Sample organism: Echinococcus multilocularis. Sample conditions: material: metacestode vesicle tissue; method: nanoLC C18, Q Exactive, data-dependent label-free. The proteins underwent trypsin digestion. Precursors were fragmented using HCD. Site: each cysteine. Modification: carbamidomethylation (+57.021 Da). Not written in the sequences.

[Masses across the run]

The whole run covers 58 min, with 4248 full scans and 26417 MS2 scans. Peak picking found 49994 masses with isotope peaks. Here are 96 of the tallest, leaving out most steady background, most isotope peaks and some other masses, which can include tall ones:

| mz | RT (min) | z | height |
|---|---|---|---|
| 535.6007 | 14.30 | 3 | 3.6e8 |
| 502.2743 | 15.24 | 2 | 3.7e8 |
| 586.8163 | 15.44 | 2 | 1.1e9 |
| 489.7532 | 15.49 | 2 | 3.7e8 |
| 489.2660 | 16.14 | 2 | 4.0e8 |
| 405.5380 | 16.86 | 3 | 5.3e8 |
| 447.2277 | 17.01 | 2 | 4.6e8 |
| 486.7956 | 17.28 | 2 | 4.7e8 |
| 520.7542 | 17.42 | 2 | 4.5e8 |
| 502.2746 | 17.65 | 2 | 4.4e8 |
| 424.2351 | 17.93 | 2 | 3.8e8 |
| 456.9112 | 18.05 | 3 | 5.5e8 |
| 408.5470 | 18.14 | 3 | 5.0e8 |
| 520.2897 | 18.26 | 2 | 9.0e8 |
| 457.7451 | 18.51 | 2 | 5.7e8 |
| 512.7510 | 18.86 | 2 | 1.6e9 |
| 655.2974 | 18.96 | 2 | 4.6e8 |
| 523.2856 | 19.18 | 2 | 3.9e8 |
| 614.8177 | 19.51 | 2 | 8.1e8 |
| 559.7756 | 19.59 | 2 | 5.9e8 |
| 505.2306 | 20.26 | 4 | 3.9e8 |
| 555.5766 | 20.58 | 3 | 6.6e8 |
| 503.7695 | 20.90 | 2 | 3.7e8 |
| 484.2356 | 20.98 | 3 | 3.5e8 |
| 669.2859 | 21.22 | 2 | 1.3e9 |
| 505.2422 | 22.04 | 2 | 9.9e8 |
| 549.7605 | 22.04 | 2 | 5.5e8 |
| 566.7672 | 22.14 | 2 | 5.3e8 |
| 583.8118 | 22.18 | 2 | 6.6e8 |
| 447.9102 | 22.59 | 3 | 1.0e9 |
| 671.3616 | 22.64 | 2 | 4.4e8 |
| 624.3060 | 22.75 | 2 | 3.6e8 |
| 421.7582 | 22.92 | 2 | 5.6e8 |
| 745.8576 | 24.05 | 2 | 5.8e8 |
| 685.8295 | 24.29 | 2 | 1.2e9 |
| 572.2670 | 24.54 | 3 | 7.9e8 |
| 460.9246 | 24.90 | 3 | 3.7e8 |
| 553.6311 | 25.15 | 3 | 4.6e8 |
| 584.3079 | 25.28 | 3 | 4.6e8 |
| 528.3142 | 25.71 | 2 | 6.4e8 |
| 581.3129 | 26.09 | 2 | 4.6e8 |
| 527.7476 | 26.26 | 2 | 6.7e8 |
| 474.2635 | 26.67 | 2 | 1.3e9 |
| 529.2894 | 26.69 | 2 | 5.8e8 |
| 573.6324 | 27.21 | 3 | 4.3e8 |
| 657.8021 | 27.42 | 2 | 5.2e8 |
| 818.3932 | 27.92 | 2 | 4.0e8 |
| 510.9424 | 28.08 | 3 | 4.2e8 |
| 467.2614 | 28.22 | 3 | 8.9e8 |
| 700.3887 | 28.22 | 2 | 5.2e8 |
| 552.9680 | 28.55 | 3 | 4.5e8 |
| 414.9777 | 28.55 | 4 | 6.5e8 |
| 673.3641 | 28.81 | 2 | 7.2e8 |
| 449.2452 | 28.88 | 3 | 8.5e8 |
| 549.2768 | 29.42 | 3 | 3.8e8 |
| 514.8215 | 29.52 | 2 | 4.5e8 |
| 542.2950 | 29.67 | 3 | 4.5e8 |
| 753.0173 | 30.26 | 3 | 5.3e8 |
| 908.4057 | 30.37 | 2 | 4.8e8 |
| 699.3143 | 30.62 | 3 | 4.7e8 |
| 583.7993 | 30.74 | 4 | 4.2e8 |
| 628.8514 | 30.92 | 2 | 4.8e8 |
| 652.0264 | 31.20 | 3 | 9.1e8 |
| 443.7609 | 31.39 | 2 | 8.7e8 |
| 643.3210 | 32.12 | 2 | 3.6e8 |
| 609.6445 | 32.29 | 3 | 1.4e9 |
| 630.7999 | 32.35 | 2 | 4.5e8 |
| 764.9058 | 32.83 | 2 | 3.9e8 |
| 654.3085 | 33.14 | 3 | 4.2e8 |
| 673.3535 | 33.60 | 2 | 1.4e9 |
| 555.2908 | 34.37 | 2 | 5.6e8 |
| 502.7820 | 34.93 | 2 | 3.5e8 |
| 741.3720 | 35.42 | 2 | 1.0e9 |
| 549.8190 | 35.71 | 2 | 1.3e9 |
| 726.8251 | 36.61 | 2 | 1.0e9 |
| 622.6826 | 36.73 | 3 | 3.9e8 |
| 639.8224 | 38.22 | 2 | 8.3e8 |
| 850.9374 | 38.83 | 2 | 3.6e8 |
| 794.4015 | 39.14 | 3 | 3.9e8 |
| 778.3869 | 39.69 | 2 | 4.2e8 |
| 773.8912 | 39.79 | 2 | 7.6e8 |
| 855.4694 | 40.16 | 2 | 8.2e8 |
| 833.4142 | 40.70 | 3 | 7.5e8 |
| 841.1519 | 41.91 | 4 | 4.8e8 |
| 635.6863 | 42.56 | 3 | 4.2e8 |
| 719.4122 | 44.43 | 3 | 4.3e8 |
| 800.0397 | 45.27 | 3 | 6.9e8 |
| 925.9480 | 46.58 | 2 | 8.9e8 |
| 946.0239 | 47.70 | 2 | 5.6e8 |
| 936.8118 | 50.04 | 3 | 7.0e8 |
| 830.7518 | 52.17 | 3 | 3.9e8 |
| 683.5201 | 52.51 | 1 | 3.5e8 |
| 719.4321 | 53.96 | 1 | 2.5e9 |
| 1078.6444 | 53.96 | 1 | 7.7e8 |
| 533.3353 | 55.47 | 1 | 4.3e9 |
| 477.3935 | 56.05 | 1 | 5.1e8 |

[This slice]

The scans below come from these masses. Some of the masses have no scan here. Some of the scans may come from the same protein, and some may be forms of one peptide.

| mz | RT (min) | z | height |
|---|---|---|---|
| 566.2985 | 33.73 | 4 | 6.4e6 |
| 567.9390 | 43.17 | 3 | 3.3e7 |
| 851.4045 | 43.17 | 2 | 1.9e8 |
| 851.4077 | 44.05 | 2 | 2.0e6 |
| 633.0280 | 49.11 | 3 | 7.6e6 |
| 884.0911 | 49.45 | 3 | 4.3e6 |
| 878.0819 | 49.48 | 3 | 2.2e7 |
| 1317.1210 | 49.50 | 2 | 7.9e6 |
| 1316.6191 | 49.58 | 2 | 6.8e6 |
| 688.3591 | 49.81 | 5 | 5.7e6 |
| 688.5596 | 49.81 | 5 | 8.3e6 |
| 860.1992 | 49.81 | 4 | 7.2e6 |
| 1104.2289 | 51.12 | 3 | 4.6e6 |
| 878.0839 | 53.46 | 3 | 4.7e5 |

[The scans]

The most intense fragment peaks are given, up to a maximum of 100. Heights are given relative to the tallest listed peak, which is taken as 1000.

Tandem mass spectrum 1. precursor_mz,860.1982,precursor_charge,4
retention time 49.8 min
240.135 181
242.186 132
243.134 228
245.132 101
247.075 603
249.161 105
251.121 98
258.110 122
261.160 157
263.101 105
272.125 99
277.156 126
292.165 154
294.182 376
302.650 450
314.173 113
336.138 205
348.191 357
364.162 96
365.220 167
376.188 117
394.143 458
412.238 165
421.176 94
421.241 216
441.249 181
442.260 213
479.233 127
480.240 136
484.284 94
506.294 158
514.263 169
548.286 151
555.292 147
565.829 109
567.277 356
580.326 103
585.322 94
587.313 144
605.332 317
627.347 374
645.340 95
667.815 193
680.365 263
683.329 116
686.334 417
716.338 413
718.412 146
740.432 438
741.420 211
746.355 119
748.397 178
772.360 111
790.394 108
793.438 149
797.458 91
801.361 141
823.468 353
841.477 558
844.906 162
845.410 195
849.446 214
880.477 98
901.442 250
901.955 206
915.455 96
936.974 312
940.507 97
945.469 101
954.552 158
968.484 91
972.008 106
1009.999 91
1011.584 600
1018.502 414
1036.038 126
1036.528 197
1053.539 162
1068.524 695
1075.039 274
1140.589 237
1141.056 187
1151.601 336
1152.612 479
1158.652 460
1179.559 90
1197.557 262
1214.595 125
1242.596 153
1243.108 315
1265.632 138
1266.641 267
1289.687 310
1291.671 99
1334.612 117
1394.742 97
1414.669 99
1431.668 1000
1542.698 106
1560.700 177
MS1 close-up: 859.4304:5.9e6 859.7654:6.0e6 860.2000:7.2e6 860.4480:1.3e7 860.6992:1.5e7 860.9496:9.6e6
Assignments: 240.135 b2-NH3 | 242.186 int. LK | 243.134 int. EL | 245.132 int. MI | 247.075 int. DM | 258.110 int. GAE | 277.156 y2-NH3 | 294.182 y2 | 314.173 b6++ | 336.138 int. GFM | 348.191 int. IYA | 364.162 int. EPH | 412.238 b8-H2O++ | 421.241 b8++ | 441.249 y3 | 479.233 int. MIYA | 506.294 b10++ | 514.263 b5 | 555.292 y4 | 627.347 b6 | 645.340 b12++ | 667.815 y11++ | 686.334 y5 | 716.338 y12++ | 740.432 b7 | 772.360 y13-NH3++ | 801.361 y6 | 823.468 b8-H2O | 841.477 b8 | 844.906 y14++ | 845.410 y14++ iso1 | 901.442 y15++ | 936.974 y16++ | 954.552 b9 | 1009.999 y17-NH3++ | 1011.584 b10 | 1018.502 y17++ | 1068.524 y9 | 1075.039 y18++ | 1158.652 b11 | 1179.559 y10-H2O | 1197.557 y10 | 1242.596 y21++ | 1243.108 y21++ iso1 | 1289.687 b12 | 1334.612 y11 | 1431.668 y12 | 1542.698 y13-H2O | 1560.700 y13
Peptide call: KQGAELLTIGFMIYALKEPHEGPLDMNFFK, firm, 99%
Source protein: Calpain A (EmuJ_000911200, A0A068Y9K5)

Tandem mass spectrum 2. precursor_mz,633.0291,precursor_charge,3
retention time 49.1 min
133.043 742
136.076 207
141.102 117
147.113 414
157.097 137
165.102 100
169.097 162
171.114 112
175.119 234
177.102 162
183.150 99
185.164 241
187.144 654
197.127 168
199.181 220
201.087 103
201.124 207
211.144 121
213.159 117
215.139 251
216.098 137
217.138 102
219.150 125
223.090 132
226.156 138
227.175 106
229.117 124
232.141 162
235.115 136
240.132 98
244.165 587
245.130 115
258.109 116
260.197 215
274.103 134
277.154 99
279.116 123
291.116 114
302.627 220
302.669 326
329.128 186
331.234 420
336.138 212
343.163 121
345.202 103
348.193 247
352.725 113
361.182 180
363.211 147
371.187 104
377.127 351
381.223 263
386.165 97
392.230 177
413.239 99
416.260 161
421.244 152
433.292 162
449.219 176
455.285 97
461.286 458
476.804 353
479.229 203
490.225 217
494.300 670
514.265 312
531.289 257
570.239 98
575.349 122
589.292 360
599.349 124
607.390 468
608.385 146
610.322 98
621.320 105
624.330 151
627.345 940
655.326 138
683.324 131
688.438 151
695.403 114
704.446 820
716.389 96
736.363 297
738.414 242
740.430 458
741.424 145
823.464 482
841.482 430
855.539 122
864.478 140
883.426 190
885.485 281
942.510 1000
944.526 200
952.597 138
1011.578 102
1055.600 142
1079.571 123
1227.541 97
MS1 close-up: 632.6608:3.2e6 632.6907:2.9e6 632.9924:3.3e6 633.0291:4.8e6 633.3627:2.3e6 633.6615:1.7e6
Assignments: 136.076 immonium Y | 147.113 y1 | 240.132 b2-NH3 | 258.109 int. GAE | 260.197 y2 | 331.234 y3 | 336.138 int. GFM | 348.193 int. IYA | 386.165 int. QGAE | 421.244 b8++ | 449.219 int. IGFM | 479.229 int. MIYA | 494.300 y4 | 514.265 b5 | 599.349 a6 | 607.390 y5 | 610.322 b6-NH3 | 627.345 b6 | 738.414 y6 | 740.430 b7 | 823.464 b8-H2O | 841.482 b8 | 885.485 y7 | 942.510 y8 | 1011.578 b10 | 1055.600 y9
Peptide call: KQGAELLTIGFMIYALK picked at isotope +1, firm, 99%
Source protein: Calpain A (EmuJ_000911200, A0A068Y9K5)

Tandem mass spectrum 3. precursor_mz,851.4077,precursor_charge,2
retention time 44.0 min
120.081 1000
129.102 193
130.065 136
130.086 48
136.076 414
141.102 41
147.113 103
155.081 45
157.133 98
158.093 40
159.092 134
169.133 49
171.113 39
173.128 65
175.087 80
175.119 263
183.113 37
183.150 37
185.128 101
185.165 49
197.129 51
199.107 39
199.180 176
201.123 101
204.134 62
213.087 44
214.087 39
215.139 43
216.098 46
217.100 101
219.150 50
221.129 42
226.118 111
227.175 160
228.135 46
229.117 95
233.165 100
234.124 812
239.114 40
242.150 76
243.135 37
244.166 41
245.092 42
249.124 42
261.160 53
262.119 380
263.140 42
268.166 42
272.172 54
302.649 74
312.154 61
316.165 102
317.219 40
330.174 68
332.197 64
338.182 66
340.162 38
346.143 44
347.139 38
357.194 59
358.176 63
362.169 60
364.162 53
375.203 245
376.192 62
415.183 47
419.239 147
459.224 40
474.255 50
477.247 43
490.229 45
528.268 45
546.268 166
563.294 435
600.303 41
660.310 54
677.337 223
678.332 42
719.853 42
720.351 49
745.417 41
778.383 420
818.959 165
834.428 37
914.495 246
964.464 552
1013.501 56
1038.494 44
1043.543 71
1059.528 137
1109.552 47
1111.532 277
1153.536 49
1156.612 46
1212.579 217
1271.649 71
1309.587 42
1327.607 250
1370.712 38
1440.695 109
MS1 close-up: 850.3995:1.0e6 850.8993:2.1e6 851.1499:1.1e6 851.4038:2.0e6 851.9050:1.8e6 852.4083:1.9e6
Assignments: 120.081 immonium F | 136.076 immonium Y | 158.093 y1-NH3 | 159.092 immonium W | 175.119 y1 | 201.123 int. LD-CO | 216.098 int. TN | 221.129 int. TF-CO | 226.118 int. PQ | 229.117 int. LD | 233.165 int. FL-CO | 234.124 a2 | 245.092 b2-NH3 | 249.124 int. TF | 261.160 int. FL | 262.119 b2 | 338.182 y2 | 340.162 int. NPQ | 357.194 b3-H2O | 358.176 b3-NH3 | 375.203 b3 | 490.229 b4 | 546.268 y4-NH3 | 563.294 y4 | 660.310 y5-NH3 | 677.337 y5 | 778.383 y6 | 964.464 y7 | 1111.532 y8 | 1212.579 y9 | 1309.587 y10-H2O | 1327.607 y10 | 1440.695 y11
Peptide call: NFLDTFWTNPQYR, firm, 99%
Source protein: Calpain A (EmuJ_000911200, A0A068Y9K5)

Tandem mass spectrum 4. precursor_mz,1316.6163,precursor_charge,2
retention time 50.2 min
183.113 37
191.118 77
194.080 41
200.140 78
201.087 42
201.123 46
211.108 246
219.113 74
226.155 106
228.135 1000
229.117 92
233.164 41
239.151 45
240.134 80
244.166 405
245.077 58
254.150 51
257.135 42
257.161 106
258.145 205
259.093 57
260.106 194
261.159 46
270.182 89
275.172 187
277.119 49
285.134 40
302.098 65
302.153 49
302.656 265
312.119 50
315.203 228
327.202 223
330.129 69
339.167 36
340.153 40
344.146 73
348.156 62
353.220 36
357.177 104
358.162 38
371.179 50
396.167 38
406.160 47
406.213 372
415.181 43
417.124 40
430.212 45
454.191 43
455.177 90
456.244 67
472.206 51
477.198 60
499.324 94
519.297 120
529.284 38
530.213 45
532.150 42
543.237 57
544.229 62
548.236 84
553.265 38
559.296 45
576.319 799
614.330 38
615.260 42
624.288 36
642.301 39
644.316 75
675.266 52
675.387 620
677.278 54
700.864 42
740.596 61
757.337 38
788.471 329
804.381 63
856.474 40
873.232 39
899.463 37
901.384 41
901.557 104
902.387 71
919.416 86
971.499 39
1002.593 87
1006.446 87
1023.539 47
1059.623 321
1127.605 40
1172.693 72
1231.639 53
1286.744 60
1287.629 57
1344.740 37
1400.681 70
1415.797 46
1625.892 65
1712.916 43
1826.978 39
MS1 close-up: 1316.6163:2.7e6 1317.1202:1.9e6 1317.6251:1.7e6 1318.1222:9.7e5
Assignments: 200.140 a2 | 201.123 int. VE-CO | 211.108 b2-NH3 | 228.135 b2 | 229.117 int. VE | 245.077 int. ED | 257.161 y2-H2O | 258.145 y2-NH3 | 260.106 int. MQ | 270.182 int. IVG | 275.172 y2 | 302.098 int. DAD | 302.153 int. GLM | 327.202 b3 | 339.167 int. QVE-H2O | 344.146 int. VED | 357.177 int. QVE | 406.213 y3 | 415.181 int. VEDA | 417.124 int. DADD | 430.212 int. GLMQ | 456.244 b4 | 472.206 int. QVED | 519.297 y4 | 553.265 b5-H2O | 559.296 y5-NH3 | 576.319 y5 | 675.387 y6 | 757.337 b7 | 788.471 y7 | 901.557 y8 | 1002.593 y9 | 1059.623 y10 | 1286.744 y12 | 1415.797 y13
Peptide call: VQVEDADDDDDENLGTLIVGLMQK, firm, 99%
Source protein: Calpain A (EmuJ_000911200, A0A068Y9K5)

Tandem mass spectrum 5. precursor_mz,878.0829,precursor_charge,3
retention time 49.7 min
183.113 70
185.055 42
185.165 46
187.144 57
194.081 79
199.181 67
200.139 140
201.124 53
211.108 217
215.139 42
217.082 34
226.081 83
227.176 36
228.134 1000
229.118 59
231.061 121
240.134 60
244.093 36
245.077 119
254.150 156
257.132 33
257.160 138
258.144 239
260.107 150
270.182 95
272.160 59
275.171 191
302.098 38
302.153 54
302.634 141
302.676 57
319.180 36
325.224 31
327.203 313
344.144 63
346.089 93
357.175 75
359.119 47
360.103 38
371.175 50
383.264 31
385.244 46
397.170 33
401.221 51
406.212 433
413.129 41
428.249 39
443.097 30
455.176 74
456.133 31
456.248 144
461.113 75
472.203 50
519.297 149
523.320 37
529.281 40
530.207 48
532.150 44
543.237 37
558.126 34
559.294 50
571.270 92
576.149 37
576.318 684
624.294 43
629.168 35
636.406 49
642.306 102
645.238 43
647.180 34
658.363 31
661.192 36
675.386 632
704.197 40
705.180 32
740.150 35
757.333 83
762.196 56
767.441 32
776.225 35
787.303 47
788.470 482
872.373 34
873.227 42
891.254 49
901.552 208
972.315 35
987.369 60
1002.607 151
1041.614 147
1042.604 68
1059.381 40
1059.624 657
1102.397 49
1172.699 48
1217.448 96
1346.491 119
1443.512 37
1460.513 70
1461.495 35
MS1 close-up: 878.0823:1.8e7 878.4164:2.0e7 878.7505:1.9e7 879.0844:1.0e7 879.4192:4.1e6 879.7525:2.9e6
Same neutral mass as scan 4, at another charge and at about the same time. The peaks in common include that scan's y3, y4, y5, y6, y7, y8, y9 and y10.
Assignments: 187.144 int. TL-CO | 199.181 int. LI-CO | 200.139 a2 | 201.124 int. VE-CO | 211.108 b2-NH3 | 215.139 int. TL | 217.082 int. ED-CO | 226.081 int. EN-H2O | 227.176 int. LI | 228.134 b2 | 229.118 int. VE | 231.061 int. DD | 244.093 int. EN | 245.077 int. ED | 254.150 int. LGT-H2O | 257.160 y2-H2O | 258.144 y2-NH3 | 260.107 int. MQ | 270.182 int. IVG | 272.160 int. LGT | 275.171 y2 | 302.098 int. DAD | 302.153 int. GLM | 327.203 b3 | 344.144 int. VED | 346.089 int. DDD | 357.175 int. QVE | 359.119 int. DEN | 360.103 int. DDE | 383.264 int. LIVG | 385.244 int. LGTL | 401.221 int. VGLM | 406.212 y3 | 428.249 a4 | 456.248 b4 | 461.113 int. DDDD | 472.203 int. QVED | 519.297 y4 | 559.294 y5-NH3 | 571.270 b5 | 576.318 y5 | 624.294 b6-H2O | 642.306 b6 | 658.363 y6-NH3 | 675.386 y6 | 757.333 b7 | 788.470 y7 | 872.373 b8 | 901.552 y8 | 1002.607 y9 | 1041.614 y10-H2O | 1042.604 y10-NH3 | 1059.624 y10 | 1102.397 b10 | 1172.699 y11 | 1217.448 b11 | 1346.491 b12 | 1443.512 b13-NH3 | 1460.513 b13
Peptide call: VQVEDADDDDDENLGTLIVGLMQK, firm, 99%
Source protein: Calpain A (EmuJ_000911200, A0A068Y9K5)

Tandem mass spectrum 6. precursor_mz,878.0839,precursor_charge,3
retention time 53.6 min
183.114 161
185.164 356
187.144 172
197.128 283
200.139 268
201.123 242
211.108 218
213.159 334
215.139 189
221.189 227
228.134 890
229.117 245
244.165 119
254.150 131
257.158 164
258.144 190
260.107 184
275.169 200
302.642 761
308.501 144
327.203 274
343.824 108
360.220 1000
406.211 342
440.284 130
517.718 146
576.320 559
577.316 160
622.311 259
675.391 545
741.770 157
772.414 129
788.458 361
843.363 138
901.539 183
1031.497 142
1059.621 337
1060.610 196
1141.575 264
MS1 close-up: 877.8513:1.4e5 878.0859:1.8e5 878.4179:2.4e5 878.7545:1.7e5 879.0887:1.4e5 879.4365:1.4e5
Same precursor as scan 5, but 4 min later. The peaks in common include that scan's b3, y2, y3, y5, y6, y7, y8 and y10.
Assignments: 185.164 int. IV-CO | 187.144 int. TL-CO | 197.128 int. TL-H2O | 200.139 a2 | 201.123 int. VE-CO | 211.108 b2-NH3 | 213.159 int. IV | 215.139 int. TL | 228.134 b2 | 229.117 int. VE | 257.158 y2-H2O | 258.144 y2-NH3 | 260.107 int. MQ | 275.169 y2 | 327.203 b3 | 406.211 y3 | 576.320 y5 | 675.391 y6 | 788.458 y7 | 901.539 y8 | 1031.497 y19++ | 1059.621 y10
Peptide call: VQVEDADDDDDENLGTLIVGLMQK, good, 90%
Source protein: Calpain A (EmuJ_000911200, A0A068Y9K5)

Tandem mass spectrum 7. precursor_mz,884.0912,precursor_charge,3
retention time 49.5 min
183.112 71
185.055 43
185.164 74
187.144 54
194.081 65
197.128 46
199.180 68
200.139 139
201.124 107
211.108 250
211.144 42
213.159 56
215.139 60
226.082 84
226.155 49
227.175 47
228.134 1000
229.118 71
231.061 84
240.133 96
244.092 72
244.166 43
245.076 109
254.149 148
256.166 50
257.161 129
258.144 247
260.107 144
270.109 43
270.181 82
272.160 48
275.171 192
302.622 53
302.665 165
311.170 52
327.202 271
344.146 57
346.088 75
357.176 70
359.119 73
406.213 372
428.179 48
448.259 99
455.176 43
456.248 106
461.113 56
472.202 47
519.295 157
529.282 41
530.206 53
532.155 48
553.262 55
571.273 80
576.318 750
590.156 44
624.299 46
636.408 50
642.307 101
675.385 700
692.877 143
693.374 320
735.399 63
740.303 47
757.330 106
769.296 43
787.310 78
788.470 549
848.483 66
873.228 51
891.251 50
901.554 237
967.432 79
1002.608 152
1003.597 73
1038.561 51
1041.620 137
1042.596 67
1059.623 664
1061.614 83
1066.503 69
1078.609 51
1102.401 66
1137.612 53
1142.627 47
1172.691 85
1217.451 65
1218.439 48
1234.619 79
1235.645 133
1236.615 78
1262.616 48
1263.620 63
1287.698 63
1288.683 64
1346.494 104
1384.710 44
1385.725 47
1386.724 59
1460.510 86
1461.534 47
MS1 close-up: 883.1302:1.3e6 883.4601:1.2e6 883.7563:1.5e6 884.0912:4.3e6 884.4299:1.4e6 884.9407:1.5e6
Assignments: 200.139 a2 | 211.108 b2-NH3 | 228.134 b2 | 254.149 int. LGT-H2O | 257.161 y2-H2O | 258.144 y2-NH3 | 270.181 int. IVG | 272.160 int. LGT | 275.171 y2 | 327.202 b3 | 344.146 int. VED | 346.088 int. DDD | 357.176 int. QVE | 359.119 int. DEN | 456.248 b4 | 461.113 int. DDDD | 472.202 int. QVED | 553.262 b5-H2O | 571.273 b5 | 624.299 b6-H2O | 642.307 b6 | 740.303 b7-NH3 | 757.330 b7 | 1102.401 b10 | 1217.451 b11 | 1346.494 b12 | 1460.510 b13
Peptide call: VQVEDADDDDDENLGTLIVGLM[Oxidation]QK picked at isotope +2, good, 85%
Source protein: Calpain A (EmuJ_000911200, A0A068Y9K5)

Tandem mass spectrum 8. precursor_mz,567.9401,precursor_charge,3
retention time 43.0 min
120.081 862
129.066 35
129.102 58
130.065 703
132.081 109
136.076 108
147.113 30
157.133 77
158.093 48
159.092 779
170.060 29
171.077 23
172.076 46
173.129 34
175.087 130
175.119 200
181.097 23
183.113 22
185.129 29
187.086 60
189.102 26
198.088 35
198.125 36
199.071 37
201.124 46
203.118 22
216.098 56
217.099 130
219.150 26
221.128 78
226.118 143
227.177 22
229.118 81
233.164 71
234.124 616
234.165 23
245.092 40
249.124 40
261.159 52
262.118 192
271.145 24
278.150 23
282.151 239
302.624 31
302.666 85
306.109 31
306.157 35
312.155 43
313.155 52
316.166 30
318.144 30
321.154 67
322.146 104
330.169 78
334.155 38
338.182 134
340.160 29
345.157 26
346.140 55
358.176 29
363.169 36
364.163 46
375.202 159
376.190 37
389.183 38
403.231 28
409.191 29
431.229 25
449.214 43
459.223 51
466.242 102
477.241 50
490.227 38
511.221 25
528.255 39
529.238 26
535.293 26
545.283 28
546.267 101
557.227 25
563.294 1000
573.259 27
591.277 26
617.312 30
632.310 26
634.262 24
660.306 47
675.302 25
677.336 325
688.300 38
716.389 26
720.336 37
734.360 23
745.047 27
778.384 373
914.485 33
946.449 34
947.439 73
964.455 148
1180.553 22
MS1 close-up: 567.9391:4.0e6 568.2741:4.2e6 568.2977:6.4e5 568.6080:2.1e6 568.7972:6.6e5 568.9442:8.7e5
Same neutral mass as scan 3, at another charge. Recurring here: that scan's b3, b4, y1, y2, y4, y5, y6 and y7.
Assignments: 120.081 immonium F | 136.076 immonium Y | 158.093 y1-NH3 | 159.092 immonium W | 175.119 y1 | 198.088 int. TN-H2O | 198.125 int. PQ-CO | 201.124 int. LD-CO | 216.098 int. TN | 221.128 int. TF-CO | 226.118 int. PQ | 229.118 int. LD | 233.164 int. FL-CO | 234.124 a2 | 245.092 b2-NH3 | 249.124 int. TF | 261.159 int. FL | 262.118 b2 | 282.151 y4++ | 306.157 int. FW-CO | 321.154 y2-NH3 | 334.155 int. FW | 338.182 y2 | 340.160 int. NPQ | 358.176 b3-NH3 | 375.202 b3 | 389.183 int. PQY | 449.214 y3-NH3 | 466.242 y3 | 490.227 b4 | 545.283 y4-H2O | 546.267 y4-NH3 | 563.294 y4 | 591.277 b5 | 660.306 y5-NH3 | 677.336 y5 | 720.336 b6-H2O | 778.384 y6 | 946.449 y7-H2O | 947.439 y7-NH3 | 964.455 y7
Peptide call: NFLDTFWTNPQYR, firm, 99%
Source protein: Calpain A (EmuJ_000911200, A0A068Y9K5)

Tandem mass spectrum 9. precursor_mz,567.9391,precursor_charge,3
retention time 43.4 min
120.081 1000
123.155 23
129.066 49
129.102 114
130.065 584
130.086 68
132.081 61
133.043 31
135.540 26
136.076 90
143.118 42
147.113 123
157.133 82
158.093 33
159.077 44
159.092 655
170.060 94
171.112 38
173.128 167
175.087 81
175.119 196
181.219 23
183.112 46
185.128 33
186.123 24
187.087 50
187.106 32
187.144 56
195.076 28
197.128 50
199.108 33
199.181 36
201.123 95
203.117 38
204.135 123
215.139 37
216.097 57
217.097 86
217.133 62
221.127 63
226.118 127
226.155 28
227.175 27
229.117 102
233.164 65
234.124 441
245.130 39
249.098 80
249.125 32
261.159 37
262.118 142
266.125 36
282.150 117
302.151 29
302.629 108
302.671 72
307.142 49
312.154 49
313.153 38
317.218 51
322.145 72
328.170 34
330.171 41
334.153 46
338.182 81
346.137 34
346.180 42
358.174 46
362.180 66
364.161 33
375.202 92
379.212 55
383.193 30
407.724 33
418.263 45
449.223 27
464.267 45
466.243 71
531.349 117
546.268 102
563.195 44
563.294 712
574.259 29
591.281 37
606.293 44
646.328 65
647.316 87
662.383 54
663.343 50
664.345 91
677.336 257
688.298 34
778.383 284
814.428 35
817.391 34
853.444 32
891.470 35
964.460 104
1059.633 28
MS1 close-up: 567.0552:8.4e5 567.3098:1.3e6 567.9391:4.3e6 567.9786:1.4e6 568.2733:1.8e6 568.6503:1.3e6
Same precursor as scan 8 and at about the same time. The peaks in common include scan 8's y1, y2, y3, y4, y4++, y5, y6 and y7.
Assignments: 120.081 immonium F | 136.076 immonium Y | 158.093 y1-NH3 | 159.092 immonium W | 175.119 y1 | 201.123 int. LD-CO | 216.097 int. TN | 221.127 int. TF-CO | 226.118 int. PQ | 229.117 int. LD | 233.164 int. FL-CO | 234.124 a2 | 249.125 int. TF | 261.159 int. FL | 262.118 b2 | 282.150 y4++ | 334.153 int. FW | 338.182 y2 | 358.174 b3-NH3 | 375.202 b3 | 466.243 y3 | 546.268 y4-NH3 | 563.294 y4 | 591.281 b5 | 677.336 y5 | 778.383 y6 | 964.460 y7
Peptide call: NFLDTFWTNPQYR, firm, 99%
Source protein: Calpain A (EmuJ_000911200, A0A068Y9K5)

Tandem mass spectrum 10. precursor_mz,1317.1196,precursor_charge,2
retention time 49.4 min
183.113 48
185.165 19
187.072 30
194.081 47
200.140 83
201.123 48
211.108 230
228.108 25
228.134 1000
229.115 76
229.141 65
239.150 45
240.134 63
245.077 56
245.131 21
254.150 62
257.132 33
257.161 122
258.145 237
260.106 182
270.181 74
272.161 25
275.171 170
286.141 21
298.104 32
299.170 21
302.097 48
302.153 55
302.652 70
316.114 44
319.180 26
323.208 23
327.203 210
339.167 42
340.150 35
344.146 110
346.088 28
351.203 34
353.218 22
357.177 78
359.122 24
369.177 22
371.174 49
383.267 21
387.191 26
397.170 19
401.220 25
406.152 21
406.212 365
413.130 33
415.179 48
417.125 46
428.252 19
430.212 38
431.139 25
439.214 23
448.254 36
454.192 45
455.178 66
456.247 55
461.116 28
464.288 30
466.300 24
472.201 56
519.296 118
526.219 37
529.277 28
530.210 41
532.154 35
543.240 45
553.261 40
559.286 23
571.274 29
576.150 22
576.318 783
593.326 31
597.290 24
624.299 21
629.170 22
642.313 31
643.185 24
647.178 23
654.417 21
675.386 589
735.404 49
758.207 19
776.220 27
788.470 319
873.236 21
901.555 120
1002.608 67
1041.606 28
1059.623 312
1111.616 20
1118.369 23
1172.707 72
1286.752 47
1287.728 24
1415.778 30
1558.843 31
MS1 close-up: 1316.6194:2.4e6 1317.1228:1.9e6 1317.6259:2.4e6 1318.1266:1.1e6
Assignments: 187.072 int. DA | 200.140 a2 | 211.108 b2-NH3 | 228.134 b2 | 245.077 int. ED | 245.131 int. LM | 254.150 int. LGT-H2O | 257.161 y2-H2O | 258.145 y2-NH3 | 260.106 int. MQ | 270.181 int. IVG | 272.161 int. LGT | 275.171 y2 | 298.104 int. EDA-H2O | 302.097 int. DAD | 302.153 int. GLM | 316.114 int. EDA | 327.203 b3 | 339.167 int. QVE-H2O | 344.146 int. VED | 346.088 int. DDD | 357.177 int. QVE | 359.122 int. DEN | 383.267 int. LIVG | 401.220 int. VGLM | 406.212 y3 | 417.125 int. DADD | 428.252 a4 | 430.212 int. GLMQ | 431.139 int. EDAD | 439.214 b4-NH3 | 456.247 b4 | 461.116 int. DDDD | 472.201 int. QVED | 519.296 y4 | 553.261 b5-H2O | 559.286 y5-NH3 | 571.274 b5 | 576.318 y5 | 624.299 b6-H2O | 642.313 b6 | 675.386 y6 | 788.470 y7 | 901.555 y8 | 1002.608 y9 | 1041.606 y10-H2O | 1059.623 y10 | 1172.707 y11 | 1286.752 y12
Peptide call: VQVEDADDDDDENLGTLIVGLMQK picked at isotope +1, firm, 99%
Source protein: Calpain A (EmuJ_000911200, A0A068Y9K5)

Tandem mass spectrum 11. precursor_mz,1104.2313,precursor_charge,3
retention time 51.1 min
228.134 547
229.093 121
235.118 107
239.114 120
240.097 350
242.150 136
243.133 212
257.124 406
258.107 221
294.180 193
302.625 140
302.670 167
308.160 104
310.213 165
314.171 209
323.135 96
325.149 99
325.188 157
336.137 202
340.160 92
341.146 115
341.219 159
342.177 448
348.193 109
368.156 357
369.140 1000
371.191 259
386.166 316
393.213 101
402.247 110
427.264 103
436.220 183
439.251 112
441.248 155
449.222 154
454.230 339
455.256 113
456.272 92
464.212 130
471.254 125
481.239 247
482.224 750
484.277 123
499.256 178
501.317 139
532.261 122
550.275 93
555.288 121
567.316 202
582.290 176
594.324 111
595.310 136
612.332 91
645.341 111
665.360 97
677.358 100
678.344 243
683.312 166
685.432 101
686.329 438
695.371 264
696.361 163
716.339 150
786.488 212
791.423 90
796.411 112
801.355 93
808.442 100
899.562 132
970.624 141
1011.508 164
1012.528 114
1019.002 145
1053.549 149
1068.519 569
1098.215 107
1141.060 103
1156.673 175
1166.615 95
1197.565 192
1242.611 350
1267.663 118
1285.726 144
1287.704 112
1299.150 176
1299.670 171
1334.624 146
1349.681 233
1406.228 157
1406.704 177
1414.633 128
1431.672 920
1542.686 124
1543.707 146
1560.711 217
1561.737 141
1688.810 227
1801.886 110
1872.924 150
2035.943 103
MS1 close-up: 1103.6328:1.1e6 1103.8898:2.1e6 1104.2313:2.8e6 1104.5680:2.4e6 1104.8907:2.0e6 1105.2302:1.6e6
Assignments: 235.118 int. PH | 239.114 b3-H2O | 240.097 b3-NH3 | 243.133 int. EL | 257.124 b3 | 258.107 int. GAE | 294.180 y2 | 314.171 int. AEL | 336.137 int. GFM | 348.193 int. IYA | 368.156 b4-H2O | 369.140 b4-NH3 | 371.191 int. GAEL | 386.166 b4 | 441.248 y3 | 449.222 int. IGFM | 471.254 a5 | 481.239 b5-H2O | 482.224 b5-NH3 | 499.256 b5 | 555.288 y4 | 594.324 b6-H2O | 595.310 b6-NH3 | 612.332 b6 | 686.329 y5 | 695.371 b7-H2O | 696.361 b7-NH3 | 716.339 y12++ | 801.355 y6 | 808.442 b8-H2O | 1011.508 y8 | 1012.528 b10-H2O | 1068.519 y9 | 1098.215 parent-NH3+++ | 1197.565 y10 | 1242.611 y21++ | 1299.150 y22++ | 1334.624 y11 | 1349.681 y23++ | 1406.228 y24++ | 1414.633 y12-NH3 | 1431.672 y12 | 1542.686 y13-H2O | 1543.707 y13-NH3 | 1560.711 y13 | 1688.810 y14 | 1801.886 y15 | 1872.924 y16
Peptide call: QGAELLTIGFMIYALKEPHEGPLDMNFFK picked at isotope +1, firm, 99%
Source protein: Calpain A (EmuJ_000911200, A0A068Y9K5)

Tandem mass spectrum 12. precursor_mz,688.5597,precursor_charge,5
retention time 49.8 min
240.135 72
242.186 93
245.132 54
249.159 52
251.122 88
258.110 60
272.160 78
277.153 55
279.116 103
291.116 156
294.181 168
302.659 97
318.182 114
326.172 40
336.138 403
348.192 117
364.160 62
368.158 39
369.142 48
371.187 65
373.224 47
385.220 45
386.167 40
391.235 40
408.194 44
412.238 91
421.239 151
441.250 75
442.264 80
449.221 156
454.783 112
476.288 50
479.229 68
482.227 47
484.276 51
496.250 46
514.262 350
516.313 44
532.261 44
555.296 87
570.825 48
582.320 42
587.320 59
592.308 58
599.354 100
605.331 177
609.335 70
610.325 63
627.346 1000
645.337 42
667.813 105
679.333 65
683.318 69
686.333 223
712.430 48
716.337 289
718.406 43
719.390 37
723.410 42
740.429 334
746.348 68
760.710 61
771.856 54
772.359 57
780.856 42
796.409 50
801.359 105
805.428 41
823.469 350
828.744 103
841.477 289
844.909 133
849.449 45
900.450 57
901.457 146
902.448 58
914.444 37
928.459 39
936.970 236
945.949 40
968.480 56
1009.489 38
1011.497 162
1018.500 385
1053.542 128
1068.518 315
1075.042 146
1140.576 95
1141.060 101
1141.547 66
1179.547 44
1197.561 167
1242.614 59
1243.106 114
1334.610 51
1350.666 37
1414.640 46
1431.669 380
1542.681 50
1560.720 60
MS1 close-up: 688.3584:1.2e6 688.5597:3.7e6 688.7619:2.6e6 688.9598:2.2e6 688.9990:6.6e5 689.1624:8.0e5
Assignments: 240.135 b2-NH3 | 242.186 int. LK | 245.132 int. MI | 251.122 int. FM-CO | 258.110 int. GAE | 272.160 int. TIG | 277.153 y2-NH3 | 279.116 int. FM | 294.181 y2 | 318.182 int. IGF | 326.172 int. PLD | 336.138 int. GFM | 348.192 int. IYA | 364.160 int. EPH | 385.220 b4 | 386.167 int. QGAE | 408.194 int. MIY | 412.238 b8-H2O++ | 421.239 b8++ | 441.250 y3 | 442.264 int. ALKE | 449.221 int. IGFM | 476.288 int. YALK | 479.229 int. MIYA | 496.250 b5-H2O | 514.262 b5 | 555.296 y4 | 570.825 b11-H2O++ | 599.354 a6 | 609.335 b6-H2O | 610.325 b6-NH3 | 627.346 b6 | 667.813 y11++ | 679.333 y17+++ | 686.333 y5 | 712.430 a7 | 716.337 y12++ | 723.410 b7-NH3 | 740.429 b7 | 760.710 y19+++ | 771.856 y13-H2O++ | 772.359 y13-H2O++ iso1 | 780.856 y13++ | 801.359 y6 | 823.469 b8-H2O | 828.744 y21+++ | 841.477 b8 | 844.909 y14++ | 901.457 y15++ | 914.444 y7 | 928.459 y16-NH3++ | 936.970 y16++ | 1009.489 y17-H2O++ | 1011.497 y8 | 1018.500 y17++ | 1068.518 y9 | 1075.042 y18++ | 1179.547 y10-H2O | 1197.561 y10 | 1242.614 y21++ | 1243.106 y21++ iso1 | 1334.610 y11 | 1414.640 y12-NH3 | 1431.669 y12 | 1560.720 y13
Peptide call: KQGAELLTIGFMIYALKEPHEGPLDMNFFK picked at isotope +1, firm, 99%
Source protein: Calpain A (EmuJ_000911200, A0A068Y9K5)

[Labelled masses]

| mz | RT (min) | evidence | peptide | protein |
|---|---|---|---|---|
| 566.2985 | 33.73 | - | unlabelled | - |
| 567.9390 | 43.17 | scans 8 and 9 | NFLDTFWTNPQYR | Calpain A (A0A068Y9K5) |
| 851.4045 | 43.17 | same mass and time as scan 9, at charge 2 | NFLDTFWTNPQYR | Calpain A (A0A068Y9K5) |
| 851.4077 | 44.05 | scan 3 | NFLDTFWTNPQYR | Calpain A (A0A068Y9K5) |
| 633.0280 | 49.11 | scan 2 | KQGAELLTIGFMIYALK picked at isotope +1 | Calpain A (A0A068Y9K5) |
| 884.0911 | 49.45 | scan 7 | VQVEDADDDDDENLGTLIVGLM[Oxidation]QK picked at isotope +2 | Calpain A (A0A068Y9K5) |
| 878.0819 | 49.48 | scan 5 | VQVEDADDDDDENLGTLIVGLMQK | Calpain A (A0A068Y9K5) |
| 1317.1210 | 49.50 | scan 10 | VQVEDADDDDDENLGTLIVGLMQK picked at isotope +1 | Calpain A (A0A068Y9K5) |
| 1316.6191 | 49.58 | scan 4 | VQVEDADDDDDENLGTLIVGLMQK | Calpain A (A0A068Y9K5) |
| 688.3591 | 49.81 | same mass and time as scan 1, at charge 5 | KQGAELLTIGFMIYALKEPHEGPLDMNFFK | Calpain A (A0A068Y9K5) |
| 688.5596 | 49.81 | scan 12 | KQGAELLTIGFMIYALKEPHEGPLDMNFFK picked at isotope +1 | Calpain A (A0A068Y9K5) |
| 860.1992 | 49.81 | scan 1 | KQGAELLTIGFMIYALKEPHEGPLDMNFFK | Calpain A (A0A068Y9K5) |
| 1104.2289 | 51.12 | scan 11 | QGAELLTIGFMIYALKEPHEGPLDMNFFK picked at isotope +1 | Calpain A (A0A068Y9K5) |
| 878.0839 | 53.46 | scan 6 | VQVEDADDDDDENLGTLIVGLMQK | Calpain A (A0A068Y9K5) |

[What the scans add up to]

- Scans 1, 2, 3, 4, 5, 6, 7, 8, 9, 10, 11 and 12: 5 peptides of Calpain A (EmuJ_000911200, A0A068Y9K5). These scans cover residues 447-483 and 490-519 of its 822 residues.